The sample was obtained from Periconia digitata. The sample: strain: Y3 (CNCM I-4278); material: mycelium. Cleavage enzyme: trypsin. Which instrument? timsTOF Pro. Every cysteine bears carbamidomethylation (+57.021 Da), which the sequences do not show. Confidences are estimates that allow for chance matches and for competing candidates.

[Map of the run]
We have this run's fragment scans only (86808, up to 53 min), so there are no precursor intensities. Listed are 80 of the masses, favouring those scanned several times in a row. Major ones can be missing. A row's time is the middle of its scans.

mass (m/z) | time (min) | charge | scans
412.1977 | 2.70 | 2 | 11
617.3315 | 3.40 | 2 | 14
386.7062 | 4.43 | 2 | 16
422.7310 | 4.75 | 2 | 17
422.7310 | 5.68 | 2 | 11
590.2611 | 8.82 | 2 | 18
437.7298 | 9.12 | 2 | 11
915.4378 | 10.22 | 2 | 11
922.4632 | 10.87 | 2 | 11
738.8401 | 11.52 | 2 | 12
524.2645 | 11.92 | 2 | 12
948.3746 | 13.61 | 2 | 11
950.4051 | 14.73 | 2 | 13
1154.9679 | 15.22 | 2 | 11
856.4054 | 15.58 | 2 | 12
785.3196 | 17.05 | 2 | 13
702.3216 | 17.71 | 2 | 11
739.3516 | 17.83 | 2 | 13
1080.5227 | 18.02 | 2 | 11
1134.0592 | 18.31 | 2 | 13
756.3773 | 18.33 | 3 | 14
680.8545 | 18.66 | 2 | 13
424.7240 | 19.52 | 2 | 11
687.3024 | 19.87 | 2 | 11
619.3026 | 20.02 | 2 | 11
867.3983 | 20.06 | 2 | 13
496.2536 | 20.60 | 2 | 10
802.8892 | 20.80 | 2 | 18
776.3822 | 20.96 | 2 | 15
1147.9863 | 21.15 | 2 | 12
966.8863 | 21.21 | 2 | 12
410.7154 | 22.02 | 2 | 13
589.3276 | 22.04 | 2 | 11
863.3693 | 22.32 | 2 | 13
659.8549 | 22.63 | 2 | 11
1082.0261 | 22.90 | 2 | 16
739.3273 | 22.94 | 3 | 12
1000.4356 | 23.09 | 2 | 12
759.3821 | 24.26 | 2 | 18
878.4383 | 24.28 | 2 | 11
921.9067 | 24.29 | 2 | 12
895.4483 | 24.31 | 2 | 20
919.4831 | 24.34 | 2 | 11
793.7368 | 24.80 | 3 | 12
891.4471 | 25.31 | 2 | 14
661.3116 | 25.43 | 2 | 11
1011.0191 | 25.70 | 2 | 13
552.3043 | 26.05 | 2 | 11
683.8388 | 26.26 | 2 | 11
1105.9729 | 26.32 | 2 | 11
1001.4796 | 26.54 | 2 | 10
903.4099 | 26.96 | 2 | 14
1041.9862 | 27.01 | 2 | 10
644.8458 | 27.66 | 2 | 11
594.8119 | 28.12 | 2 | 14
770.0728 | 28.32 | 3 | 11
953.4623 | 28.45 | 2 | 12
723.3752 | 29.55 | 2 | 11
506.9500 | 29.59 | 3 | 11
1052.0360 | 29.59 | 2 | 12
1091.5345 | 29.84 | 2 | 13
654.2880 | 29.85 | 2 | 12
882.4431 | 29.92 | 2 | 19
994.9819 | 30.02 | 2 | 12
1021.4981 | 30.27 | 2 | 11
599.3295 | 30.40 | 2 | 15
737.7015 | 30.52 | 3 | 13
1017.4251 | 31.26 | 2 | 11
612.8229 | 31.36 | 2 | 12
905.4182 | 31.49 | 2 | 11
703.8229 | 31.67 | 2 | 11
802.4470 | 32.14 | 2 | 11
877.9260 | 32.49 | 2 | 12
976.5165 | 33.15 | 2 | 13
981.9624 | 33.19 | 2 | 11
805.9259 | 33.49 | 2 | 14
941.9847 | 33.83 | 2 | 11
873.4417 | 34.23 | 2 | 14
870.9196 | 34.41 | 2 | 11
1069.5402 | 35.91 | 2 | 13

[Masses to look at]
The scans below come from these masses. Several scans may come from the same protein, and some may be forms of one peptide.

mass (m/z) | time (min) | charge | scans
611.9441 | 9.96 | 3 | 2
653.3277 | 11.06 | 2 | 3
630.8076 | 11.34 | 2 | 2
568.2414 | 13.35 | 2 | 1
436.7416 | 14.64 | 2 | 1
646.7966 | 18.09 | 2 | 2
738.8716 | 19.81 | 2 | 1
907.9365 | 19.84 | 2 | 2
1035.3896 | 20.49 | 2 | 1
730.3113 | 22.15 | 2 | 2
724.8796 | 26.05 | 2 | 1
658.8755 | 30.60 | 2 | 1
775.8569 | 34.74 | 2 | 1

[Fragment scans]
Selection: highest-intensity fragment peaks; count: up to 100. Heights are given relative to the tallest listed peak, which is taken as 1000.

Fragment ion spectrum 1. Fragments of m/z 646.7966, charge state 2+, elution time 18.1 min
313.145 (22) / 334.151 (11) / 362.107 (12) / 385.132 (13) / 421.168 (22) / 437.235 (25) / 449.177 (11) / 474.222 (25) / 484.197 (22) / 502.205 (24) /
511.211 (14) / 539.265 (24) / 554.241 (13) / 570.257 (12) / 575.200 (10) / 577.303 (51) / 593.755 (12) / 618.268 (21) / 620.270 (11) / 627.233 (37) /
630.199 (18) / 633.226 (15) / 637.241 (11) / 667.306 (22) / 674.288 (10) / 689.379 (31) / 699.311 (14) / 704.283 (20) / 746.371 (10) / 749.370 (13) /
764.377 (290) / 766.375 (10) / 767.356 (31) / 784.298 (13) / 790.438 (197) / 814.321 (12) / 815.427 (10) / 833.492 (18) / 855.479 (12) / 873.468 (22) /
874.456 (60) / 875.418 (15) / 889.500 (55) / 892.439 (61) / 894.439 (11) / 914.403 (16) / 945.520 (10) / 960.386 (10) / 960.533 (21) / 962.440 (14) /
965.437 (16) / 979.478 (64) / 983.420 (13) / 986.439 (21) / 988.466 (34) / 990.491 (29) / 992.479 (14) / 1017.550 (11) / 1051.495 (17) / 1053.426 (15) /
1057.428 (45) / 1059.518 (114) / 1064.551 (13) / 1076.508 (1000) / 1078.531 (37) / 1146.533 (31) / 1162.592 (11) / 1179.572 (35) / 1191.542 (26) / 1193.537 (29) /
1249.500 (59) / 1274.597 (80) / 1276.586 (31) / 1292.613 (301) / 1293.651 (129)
Fragment annotation:
- 554.24: y4
- 764.38: y6
- 892.44: y7
- 979.48: y8
- 1076.51: y9
- 1191.54: y10
- 983.42: b9
- 746.37: y6-H2O
- 875.42: y7-NH3
- 962.44: y8-NH3
- 511.21: b5-H2O
- 618.27: int. PLDEY
Candidate peptides:
1) TDPSQPLDEYK, probability 99%
Protein: Uncharacterized protein (PDIGIT_LOCUS12728, A0A9W4UR20)
Another precursor seems to contribute: ESDAVTINSVTR (2+, m/z 646.33): y7 790.44, y8 889.50, y9 960.53, y11 1162.59

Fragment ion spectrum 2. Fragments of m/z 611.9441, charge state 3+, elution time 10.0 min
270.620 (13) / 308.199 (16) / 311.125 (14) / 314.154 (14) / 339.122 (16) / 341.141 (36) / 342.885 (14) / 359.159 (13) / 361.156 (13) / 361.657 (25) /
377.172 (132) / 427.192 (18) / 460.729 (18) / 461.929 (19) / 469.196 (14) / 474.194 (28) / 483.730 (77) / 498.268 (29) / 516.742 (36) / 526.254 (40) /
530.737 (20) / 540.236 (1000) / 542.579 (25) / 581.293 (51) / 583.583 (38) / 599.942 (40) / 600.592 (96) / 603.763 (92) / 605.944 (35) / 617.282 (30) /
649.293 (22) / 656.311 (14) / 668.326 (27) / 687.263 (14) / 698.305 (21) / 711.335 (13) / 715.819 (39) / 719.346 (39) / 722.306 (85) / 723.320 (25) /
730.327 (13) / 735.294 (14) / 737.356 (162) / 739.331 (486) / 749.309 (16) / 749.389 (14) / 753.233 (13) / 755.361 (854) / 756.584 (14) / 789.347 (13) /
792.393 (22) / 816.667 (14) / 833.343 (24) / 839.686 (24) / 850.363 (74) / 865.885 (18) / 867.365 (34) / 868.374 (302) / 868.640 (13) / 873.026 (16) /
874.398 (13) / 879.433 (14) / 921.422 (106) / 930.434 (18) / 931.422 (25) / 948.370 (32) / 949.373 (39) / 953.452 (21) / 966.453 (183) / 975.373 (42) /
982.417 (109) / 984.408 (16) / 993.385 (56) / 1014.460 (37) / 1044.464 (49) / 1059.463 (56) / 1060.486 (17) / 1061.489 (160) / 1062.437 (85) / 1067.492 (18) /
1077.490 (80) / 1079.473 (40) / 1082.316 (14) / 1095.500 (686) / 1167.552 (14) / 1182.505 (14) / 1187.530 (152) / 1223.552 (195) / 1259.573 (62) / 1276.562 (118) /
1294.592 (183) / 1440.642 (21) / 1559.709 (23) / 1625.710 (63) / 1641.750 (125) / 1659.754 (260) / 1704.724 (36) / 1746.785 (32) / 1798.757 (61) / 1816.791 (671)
Fragment annotation: -
Candidate peptides: no peptide assigned

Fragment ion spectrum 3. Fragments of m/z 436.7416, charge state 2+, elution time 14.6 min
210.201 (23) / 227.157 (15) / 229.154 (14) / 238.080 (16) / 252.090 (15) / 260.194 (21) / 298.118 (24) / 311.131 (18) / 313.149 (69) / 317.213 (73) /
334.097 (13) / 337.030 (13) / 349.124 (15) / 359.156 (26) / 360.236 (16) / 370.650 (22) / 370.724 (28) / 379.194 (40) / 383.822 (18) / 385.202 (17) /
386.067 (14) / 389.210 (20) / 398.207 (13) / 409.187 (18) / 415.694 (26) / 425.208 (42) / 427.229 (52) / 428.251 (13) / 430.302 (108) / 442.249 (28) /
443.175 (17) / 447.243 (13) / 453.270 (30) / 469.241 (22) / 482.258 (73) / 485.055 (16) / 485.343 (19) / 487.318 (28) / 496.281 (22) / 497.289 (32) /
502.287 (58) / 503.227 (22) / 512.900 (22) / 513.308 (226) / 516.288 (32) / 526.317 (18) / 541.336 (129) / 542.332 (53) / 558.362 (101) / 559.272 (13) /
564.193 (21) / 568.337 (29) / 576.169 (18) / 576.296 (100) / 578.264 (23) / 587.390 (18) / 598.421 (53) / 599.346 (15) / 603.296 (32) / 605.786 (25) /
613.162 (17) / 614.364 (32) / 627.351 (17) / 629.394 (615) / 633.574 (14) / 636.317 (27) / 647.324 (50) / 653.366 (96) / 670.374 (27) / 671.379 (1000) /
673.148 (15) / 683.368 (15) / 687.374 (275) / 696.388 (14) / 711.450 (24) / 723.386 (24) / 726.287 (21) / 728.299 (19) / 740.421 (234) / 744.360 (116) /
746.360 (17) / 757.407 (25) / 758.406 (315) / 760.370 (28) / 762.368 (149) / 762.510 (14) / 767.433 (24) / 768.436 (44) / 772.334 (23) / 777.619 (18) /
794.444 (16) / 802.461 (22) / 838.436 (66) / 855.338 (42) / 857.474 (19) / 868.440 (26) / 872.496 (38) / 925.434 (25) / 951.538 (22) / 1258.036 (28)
Fragment annotation:
- 260.19: y2
- 317.21: y3
- 430.30: y4
- 558.36: y5
- 629.39: y6
- 541.34: y5-NH3
- 740.42: y7-NH3
- 370.72: y7-NH3++
Candidate peptides:
1) DQAQLGLK, probability 85%
Protein: Uncharacterized protein (PDIGIT_LOCUS12728, A0A9W4UR20)

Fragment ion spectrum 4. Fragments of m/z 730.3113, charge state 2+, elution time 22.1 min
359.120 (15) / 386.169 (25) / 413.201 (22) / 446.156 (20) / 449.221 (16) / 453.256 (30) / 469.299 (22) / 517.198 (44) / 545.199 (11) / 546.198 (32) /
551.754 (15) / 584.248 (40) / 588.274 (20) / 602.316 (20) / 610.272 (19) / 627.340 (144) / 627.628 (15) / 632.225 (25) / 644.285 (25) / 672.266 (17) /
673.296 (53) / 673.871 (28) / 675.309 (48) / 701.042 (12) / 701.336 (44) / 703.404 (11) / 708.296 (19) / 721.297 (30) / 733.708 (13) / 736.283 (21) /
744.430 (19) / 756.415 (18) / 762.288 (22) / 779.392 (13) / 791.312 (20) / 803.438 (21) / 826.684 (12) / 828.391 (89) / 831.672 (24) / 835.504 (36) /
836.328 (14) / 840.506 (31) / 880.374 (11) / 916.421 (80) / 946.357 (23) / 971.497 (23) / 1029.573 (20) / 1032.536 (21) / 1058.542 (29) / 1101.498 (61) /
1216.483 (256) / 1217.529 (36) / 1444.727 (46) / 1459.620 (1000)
Fragment annotation:
- 828.39: y8
- 1101.50: y10
- 644.29: y12++
- 359.12: b4
- 545.20: b5
- 632.23: b6
- 946.36: b10-H2O
- 517.20: a5
- 721.30: prec-H2O++
Candidate peptides:
1) DGADWSGAFGHDPK, probability 90%
Protein: Uncharacterized protein (PDIGIT_LOCUS12728, A0A9W4UR20)

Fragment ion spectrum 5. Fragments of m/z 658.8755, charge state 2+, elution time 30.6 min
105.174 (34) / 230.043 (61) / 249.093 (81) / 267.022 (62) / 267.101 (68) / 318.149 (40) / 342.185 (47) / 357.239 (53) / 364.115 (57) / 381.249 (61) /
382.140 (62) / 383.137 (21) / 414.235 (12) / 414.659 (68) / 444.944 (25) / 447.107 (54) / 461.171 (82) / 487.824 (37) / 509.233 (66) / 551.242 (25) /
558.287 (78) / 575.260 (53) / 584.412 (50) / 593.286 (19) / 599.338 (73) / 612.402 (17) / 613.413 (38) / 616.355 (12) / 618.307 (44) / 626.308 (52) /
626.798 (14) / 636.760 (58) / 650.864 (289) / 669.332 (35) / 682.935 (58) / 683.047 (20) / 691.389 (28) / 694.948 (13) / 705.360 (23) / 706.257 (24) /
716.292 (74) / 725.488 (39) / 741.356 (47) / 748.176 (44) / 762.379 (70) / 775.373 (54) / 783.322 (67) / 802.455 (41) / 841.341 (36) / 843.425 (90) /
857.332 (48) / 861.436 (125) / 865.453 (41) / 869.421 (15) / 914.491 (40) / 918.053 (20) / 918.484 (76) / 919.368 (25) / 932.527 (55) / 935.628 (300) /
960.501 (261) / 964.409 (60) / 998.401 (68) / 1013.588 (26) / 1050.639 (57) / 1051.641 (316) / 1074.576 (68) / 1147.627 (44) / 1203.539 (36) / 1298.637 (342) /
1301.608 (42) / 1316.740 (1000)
Fragment annotation:
- 612.40: y6
- 725.49: y7
- 935.63: y9
- 1050.64: y10
- 382.14: b3
- 705.36: b6
- 762.38: b7
- 861.44: b8
- 960.50: b9
- 249.09: b2-H2O
- 461.17: b4-H2O
- 843.43: b8-H2O
Candidate peptides:
1) EHDPILGVVPLK, probability 99%
Protein: Uncharacterized protein (PDIGIT_LOCUS12728, A0A9W4UR20)

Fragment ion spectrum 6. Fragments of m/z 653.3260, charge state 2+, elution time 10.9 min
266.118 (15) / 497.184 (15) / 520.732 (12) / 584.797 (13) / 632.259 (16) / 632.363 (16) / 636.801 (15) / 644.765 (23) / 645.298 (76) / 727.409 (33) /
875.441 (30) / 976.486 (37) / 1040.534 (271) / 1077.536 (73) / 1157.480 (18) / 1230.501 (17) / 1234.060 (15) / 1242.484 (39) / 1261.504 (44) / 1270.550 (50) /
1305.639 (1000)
Fragment annotation:
- 727.41: y7
- 1040.53: y10
- 584.80: y11++
Candidate peptides:
1) HQPTDLSPSAPR, probability 90%
Protein: Uncharacterized protein (PDIGIT_LOCUS12728, A0A9W4UR20)

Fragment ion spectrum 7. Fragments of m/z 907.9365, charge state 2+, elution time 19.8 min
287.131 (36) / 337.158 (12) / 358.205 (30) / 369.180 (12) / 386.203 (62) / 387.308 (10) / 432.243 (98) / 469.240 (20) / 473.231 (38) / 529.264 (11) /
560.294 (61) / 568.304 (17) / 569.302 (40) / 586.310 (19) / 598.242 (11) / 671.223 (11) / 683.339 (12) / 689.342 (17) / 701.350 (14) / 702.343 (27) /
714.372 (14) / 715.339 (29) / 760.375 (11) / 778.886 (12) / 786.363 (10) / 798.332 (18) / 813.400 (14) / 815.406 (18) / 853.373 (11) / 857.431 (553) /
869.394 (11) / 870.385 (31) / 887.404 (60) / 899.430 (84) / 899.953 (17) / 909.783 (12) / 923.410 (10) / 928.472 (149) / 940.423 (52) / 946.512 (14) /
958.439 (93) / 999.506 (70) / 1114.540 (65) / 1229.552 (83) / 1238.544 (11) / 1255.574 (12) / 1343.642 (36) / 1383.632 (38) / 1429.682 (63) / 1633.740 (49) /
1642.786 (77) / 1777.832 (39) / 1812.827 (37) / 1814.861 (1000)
Fragment annotation:
- 432.24: y4
- 560.29: y6
- 689.34: y7
- 760.38: y8
- 857.43: y9
- 928.47: y10
- 999.51: y11
- 1114.54: y12
- 1229.55: y13
- 1429.68: y15
- 715.34: y15++
- 1642.79: y17
- 287.13: b3
- 386.20: b4
- 473.23: b5
- 586.31: b6
- 701.35: b7
- 887.40: b9
- 958.44: b10
- 1255.57: b13
- 1383.63: b15
- 369.18: b4-NH3
- 568.30: b6-H2O
- 683.34: b7-H2O
- 869.39: b9-H2O
- 870.39: b9-NH3
- 940.42: b10-H2O
- 1238.54: b13-NH3
- 358.21: a4
- 899.43: prec-NH3++
- 1814.86: prec
Candidate peptides:
1) TANVSLDDAAPAEGAPSTK, probability 99%
Protein: Uncharacterized protein (PDIGIT_LOCUS8669, A0A9W4XP27)

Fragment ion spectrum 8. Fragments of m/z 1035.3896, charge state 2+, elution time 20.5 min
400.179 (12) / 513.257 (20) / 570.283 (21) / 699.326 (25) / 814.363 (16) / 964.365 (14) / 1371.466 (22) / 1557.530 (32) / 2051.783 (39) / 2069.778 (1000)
Fragment annotation:
- 1371.47: y11
- 1557.53: y13
- 964.37: y16++
- 400.18: b4
- 513.26: b5
- 570.28: b6
- 699.33: b7
- 814.36: b8
- 2069.78: prec
Candidate peptides:
1) AAQELGEDEDEDDDEDFK, probability 90%
Protein: Histone chaperone domain-containing protein (PDIGIT_LOCUS4192, A0A9W4U8A6)

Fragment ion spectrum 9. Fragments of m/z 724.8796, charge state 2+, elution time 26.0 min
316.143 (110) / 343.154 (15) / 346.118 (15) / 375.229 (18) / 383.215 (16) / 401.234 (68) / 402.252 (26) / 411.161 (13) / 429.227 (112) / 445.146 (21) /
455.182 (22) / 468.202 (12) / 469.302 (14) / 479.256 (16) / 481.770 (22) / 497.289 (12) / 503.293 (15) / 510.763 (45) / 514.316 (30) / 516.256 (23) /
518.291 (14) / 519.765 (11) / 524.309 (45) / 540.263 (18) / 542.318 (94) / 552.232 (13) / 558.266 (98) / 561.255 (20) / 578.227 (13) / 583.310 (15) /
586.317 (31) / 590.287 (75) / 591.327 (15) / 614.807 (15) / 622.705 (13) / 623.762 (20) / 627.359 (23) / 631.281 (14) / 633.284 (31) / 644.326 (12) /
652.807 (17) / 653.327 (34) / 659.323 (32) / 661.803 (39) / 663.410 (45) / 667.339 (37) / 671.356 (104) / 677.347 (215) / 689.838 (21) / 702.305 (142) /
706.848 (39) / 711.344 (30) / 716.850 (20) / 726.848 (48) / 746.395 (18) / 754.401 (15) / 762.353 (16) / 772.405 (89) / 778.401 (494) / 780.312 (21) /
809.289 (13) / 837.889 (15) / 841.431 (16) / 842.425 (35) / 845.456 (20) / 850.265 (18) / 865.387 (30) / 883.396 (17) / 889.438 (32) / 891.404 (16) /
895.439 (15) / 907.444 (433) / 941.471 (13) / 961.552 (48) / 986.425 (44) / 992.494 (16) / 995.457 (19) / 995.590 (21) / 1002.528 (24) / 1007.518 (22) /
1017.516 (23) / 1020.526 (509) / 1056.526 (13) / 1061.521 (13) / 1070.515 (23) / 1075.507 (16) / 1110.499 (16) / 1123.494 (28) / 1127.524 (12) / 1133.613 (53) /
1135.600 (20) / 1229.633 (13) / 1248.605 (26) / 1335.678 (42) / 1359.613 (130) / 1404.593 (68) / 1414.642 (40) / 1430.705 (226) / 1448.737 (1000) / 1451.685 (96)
Fragment annotation:
- 375.23: y3
- 503.29: y4
- 677.35: y6
- 778.40: y7
- 907.44: y8
- 1020.53: y9
- 510.76: y9++
- 1133.61: y10
- 1335.68: y12
- 316.14: b3
- 429.23: b4
- 542.32: b5
- 671.36: b6
- 772.41: b7
- 889.44: y8-H2O
- 1002.53: y9-H2O
- 659.32: y12-H2O++
- 524.31: b5-H2O
- 754.40: b7-H2O
- 841.43: b8-H2O
- 1056.53: b10-H2O
- 401.23: a4
Candidate peptides:
1) LSDILETSSQVTR, probability 99%
Protein: Uncharacterized protein (PDIGIT_LOCUS12728, A0A9W4UR20)

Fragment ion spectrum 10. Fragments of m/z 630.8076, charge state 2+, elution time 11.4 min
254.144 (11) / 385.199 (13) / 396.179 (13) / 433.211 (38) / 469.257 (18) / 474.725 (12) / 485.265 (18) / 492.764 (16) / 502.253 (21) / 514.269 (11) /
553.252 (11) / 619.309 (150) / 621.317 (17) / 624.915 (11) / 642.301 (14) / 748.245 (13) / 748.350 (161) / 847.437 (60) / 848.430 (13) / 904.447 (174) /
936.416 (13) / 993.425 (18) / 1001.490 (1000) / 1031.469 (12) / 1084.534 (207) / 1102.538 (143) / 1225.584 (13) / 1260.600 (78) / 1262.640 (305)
Fragment annotation:
- 433.21: y4
- 619.31: y6
- 748.35: y7
- 904.45: y9
- 1001.49: y10
- 1102.54: y11
- 642.30: b7
- 514.27: y5-H2O
- 1084.53: y11-H2O
- 396.18: b5-H2O
- 1260.60: prec
Candidate peptides:
1) ASTPGVESVGSNR, probability 99%
Protein: C2H2-type domain-containing protein (PDIGIT_LOCUS11335, A0A9W4XNN9)

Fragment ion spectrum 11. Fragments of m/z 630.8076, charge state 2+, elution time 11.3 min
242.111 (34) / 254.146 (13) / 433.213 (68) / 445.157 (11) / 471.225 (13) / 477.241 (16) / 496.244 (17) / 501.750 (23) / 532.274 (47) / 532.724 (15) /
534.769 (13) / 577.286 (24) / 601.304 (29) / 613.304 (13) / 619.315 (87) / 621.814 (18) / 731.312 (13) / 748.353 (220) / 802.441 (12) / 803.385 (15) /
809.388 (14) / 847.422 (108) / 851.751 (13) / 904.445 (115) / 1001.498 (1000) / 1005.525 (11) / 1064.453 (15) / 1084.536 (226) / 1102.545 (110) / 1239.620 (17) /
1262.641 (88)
Same precursor as scan 10 and at about the same time. The peaks in common include that scan's y4, y6, y7, y9, y10 and y11.
Fragment annotation:
- 433.21: y4
- 619.32: y6
- 748.35: y7
- 847.42: y8
- 904.45: y9
- 1001.50: y10
- 1102.55: y11
- 601.30: y6-H2O
- 1084.54: y11-H2O
- 242.11: b3-H2O
Candidate peptides:
1) ASTPGVESVGSNR, probability 99%
Protein: C2H2-type domain-containing protein (PDIGIT_LOCUS11335, A0A9W4XNN9)

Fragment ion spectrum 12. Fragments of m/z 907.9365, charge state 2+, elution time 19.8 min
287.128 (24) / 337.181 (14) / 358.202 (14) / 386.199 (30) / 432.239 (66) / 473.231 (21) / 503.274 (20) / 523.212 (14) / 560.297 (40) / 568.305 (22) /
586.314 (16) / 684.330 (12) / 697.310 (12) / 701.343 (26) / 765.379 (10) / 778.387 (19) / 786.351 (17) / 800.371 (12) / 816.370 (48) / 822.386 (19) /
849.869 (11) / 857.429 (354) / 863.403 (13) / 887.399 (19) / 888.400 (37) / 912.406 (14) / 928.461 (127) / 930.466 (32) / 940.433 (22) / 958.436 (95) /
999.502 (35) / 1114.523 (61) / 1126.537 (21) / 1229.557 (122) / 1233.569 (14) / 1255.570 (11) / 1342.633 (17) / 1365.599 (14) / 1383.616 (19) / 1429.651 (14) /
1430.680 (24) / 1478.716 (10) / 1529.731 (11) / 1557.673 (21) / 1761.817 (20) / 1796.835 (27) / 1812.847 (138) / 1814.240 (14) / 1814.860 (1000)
Same precursor as scan 7 and at about the same time. Recurring here: scan 7's y4, y6, y9, y10, y11, y12, y13 and y15.
Fragment annotation:
- 432.24: y4
- 503.27: y5
- 560.30: y6
- 857.43: y9
- 928.46: y10
- 999.50: y11
- 1114.52: y12
- 1229.56: y13
- 1342.63: y14
- 1429.65: y15
- 287.13: b3
- 386.20: b4
- 473.23: b5
- 586.31: b6
- 701.34: b7
- 816.37: b8
- 887.40: b9
- 958.44: b10
- 1126.54: b12
- 1255.57: b13
- 1383.62: b15
- 568.31: b6-H2O
- 940.43: b10-H2O
- 1365.60: b15-H2O
- 358.20: a4
- 1814.86: prec
Candidate peptides:
1) TANVSLDDAAPAEGAPSTK, probability 99%
Protein: Uncharacterized protein (PDIGIT_LOCUS8669, A0A9W4XP27)

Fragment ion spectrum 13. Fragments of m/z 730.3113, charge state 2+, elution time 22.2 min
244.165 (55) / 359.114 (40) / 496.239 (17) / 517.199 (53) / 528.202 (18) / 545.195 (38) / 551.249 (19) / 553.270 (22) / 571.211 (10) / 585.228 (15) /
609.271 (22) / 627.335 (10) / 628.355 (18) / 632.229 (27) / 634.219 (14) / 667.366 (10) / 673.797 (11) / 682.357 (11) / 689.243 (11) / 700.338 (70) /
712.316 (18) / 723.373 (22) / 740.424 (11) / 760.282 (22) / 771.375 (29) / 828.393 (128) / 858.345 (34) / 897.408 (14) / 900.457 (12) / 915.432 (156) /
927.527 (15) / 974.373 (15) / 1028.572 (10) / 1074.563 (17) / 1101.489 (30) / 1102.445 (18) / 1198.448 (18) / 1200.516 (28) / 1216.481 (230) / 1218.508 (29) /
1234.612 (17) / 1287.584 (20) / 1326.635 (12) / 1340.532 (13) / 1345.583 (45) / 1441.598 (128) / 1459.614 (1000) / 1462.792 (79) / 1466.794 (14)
The same precursor as scan 4 and at about the same time. The peaks in common include scan 4's b4, b5, b6 and y8.
Fragment annotation:
- 244.17: y2
- 553.27: y5
- 700.34: y6
- 771.38: y7
- 828.39: y8
- 915.43: y9
- 551.25: y10++
- 1287.58: y12
- 359.11: b4
- 545.20: b5
- 632.23: b6
- 689.24: b7
- 760.28: b8
- 1216.48: b12
- 897.41: y9-H2O
- 1198.45: b12-H2O
- 517.20: a5
- 1459.61: prec
Candidate peptides:
1) DGADWSGAFGHDPK, probability 99%
Protein: Uncharacterized protein (PDIGIT_LOCUS12728, A0A9W4UR20)

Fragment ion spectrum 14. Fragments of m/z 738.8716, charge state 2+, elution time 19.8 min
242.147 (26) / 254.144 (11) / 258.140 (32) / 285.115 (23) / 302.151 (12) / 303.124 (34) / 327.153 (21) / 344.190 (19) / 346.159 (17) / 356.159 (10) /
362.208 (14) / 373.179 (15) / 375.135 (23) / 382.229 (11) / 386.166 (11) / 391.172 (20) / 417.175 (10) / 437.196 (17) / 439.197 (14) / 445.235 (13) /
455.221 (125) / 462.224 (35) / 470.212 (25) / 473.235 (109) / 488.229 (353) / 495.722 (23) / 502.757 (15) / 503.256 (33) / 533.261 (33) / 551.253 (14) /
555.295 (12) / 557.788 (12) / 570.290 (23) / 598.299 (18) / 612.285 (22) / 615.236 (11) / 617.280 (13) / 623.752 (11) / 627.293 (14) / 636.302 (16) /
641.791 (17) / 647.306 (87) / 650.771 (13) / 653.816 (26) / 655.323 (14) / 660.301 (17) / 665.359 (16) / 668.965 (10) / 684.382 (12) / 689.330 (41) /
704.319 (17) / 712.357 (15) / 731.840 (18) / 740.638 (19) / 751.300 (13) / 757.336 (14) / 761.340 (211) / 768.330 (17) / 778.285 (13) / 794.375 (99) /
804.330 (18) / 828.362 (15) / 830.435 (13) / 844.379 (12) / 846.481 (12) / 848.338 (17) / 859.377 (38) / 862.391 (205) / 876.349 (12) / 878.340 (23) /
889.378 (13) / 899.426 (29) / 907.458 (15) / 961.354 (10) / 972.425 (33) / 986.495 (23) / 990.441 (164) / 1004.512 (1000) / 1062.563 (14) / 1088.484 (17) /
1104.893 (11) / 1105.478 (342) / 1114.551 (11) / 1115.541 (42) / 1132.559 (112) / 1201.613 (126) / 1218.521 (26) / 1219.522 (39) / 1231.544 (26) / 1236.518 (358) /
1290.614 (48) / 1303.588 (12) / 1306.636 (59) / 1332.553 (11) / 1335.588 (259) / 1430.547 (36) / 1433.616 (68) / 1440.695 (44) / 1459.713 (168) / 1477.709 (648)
Fragment annotation:
- 462.22: y4
- 533.26: y5
- 647.31: y6
- 794.38: y7
- 907.46: y8
- 1004.51: y9
- 502.76: y9++
- 1132.56: y10
- 1306.64: y12
- 653.82: y12++
- 258.14: b3
- 473.24: b5
- 570.29: b6
- 830.44: b8
- 445.24: y8-H2O++
- 986.50: y9-H2O
- 1114.55: y10-H2O
- 1115.54: y10-NH3
- 557.79: y10-H2O++
- 1201.61: y11-H2O
- 455.22: b5-H2O
- 665.36: b7-H2O
Candidate peptides:
1) AVSSQPIFNAGTER, probability 99%
Protein: Uncharacterized protein (PDIGIT_LOCUS12728, A0A9W4UR20)

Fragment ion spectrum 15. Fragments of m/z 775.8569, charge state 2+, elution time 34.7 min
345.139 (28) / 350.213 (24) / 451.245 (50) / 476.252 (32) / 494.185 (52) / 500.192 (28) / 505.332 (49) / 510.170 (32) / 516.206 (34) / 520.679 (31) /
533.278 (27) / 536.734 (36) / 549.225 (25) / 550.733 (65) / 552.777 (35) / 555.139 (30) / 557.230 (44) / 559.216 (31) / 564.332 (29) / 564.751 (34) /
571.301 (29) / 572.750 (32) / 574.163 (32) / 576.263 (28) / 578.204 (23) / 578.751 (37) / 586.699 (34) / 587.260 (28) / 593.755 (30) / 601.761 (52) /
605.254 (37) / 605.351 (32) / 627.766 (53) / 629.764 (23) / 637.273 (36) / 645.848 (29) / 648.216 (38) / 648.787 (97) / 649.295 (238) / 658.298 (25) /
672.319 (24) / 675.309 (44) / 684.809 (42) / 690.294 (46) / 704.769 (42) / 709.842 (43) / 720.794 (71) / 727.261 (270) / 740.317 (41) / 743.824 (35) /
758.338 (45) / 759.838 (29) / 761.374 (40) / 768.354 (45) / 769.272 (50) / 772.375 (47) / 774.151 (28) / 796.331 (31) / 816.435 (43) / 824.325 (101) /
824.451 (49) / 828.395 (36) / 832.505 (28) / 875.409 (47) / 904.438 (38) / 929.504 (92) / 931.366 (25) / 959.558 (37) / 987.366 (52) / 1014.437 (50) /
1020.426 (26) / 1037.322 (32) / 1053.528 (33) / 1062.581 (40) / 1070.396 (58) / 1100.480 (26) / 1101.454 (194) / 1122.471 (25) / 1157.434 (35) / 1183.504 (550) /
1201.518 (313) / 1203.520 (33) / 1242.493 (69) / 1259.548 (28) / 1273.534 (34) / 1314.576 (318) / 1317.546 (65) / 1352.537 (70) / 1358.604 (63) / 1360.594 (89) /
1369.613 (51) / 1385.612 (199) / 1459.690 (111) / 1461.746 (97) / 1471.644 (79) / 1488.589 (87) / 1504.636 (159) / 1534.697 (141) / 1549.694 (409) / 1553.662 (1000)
Fragment annotation:
- 350.21: y3
- 451.25: y4
- 564.33: y5
- 824.45: y7
- 727.26: b8
- 824.33: b9
- 987.37: b10
- 494.19: b10++
- 1100.48: b11
- 550.73: b11++
- 1201.52: b12
- 1314.58: b13
- 1385.61: b14
- 1183.50: b12-H2O
- 648.79: b13-H2O++
Candidate peptides:
1) GSEHGGSDPYITLAF, probability 98%
Protein: Uncharacterized protein (PDIGIT_LOCUS12728, A0A9W4UR20)

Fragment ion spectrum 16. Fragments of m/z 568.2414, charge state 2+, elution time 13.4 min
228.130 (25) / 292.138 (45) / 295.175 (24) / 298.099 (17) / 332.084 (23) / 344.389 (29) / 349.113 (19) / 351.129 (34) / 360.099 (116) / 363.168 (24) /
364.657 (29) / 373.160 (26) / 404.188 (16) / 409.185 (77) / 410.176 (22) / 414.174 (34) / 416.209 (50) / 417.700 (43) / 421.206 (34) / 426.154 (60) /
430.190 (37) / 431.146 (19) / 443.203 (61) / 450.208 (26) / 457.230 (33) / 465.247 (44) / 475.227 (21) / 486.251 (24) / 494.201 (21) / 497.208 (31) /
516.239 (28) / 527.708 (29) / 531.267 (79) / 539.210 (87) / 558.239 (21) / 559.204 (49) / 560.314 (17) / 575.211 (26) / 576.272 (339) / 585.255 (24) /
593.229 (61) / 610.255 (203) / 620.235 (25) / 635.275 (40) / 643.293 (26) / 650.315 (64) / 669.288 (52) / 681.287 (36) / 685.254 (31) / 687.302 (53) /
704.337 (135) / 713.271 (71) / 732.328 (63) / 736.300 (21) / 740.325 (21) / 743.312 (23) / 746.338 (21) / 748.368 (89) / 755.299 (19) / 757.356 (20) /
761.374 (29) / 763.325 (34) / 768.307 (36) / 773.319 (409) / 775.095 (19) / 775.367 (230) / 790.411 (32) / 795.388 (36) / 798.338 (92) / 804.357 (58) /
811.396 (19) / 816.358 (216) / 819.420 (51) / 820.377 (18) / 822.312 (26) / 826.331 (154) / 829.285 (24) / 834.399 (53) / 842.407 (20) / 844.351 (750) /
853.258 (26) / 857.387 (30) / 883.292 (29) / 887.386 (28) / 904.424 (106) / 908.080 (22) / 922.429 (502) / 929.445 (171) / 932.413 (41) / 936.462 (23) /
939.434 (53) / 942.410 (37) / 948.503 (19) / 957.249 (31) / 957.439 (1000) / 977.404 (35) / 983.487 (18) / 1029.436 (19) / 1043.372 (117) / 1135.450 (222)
Fragment annotation: -
Candidate peptides: not identified

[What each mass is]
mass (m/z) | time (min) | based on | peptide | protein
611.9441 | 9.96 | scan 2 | not assigned | -
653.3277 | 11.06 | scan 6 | HQPTDLSPSAPR | Uncharacterized protein (A0A9W4UR20)
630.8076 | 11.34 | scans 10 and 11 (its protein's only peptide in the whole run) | ASTPGVESVGSNR | C2H2-type domain-containing protein (A0A9W4XNN9) (rests on one peptide)
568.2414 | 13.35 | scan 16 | not assigned | -
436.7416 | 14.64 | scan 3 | DQAQLGLK | Uncharacterized protein (A0A9W4UR20)
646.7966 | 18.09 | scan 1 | TDPSQPLDEYK | Uncharacterized protein (A0A9W4UR20)
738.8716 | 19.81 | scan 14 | AVSSQPIFNAGTER | Uncharacterized protein (A0A9W4UR20)
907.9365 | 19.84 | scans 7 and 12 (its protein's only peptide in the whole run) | TANVSLDDAAPAEGAPSTK | Uncharacterized protein (A0A9W4XP27) (rests on one peptide)
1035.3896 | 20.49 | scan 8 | AAQELGEDEDEDDDEDFK | Histone chaperone domain-containing protein (A0A9W4U8A6)
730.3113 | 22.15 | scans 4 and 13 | DGADWSGAFGHDPK | Uncharacterized protein (A0A9W4UR20)
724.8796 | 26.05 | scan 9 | LSDILETSSQVTR | Uncharacterized protein (A0A9W4UR20)
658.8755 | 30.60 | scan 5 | EHDPILGVVPLK | Uncharacterized protein (A0A9W4UR20)
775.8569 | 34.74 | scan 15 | GSEHGGSDPYITLAF | Uncharacterized protein (A0A9W4UR20)

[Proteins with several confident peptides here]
- Scans 1, 3, 4, 5, 6, 9, 13, 14 and 15: 8 peptides of Uncharacterized protein (PDIGIT_LOCUS12728, A0A9W4UR20). These scans cover residues 127-137, 516-530, 752-765, 786-810, 1066-1079, 1145-1156 and 1211-1218 of its 1241 residues.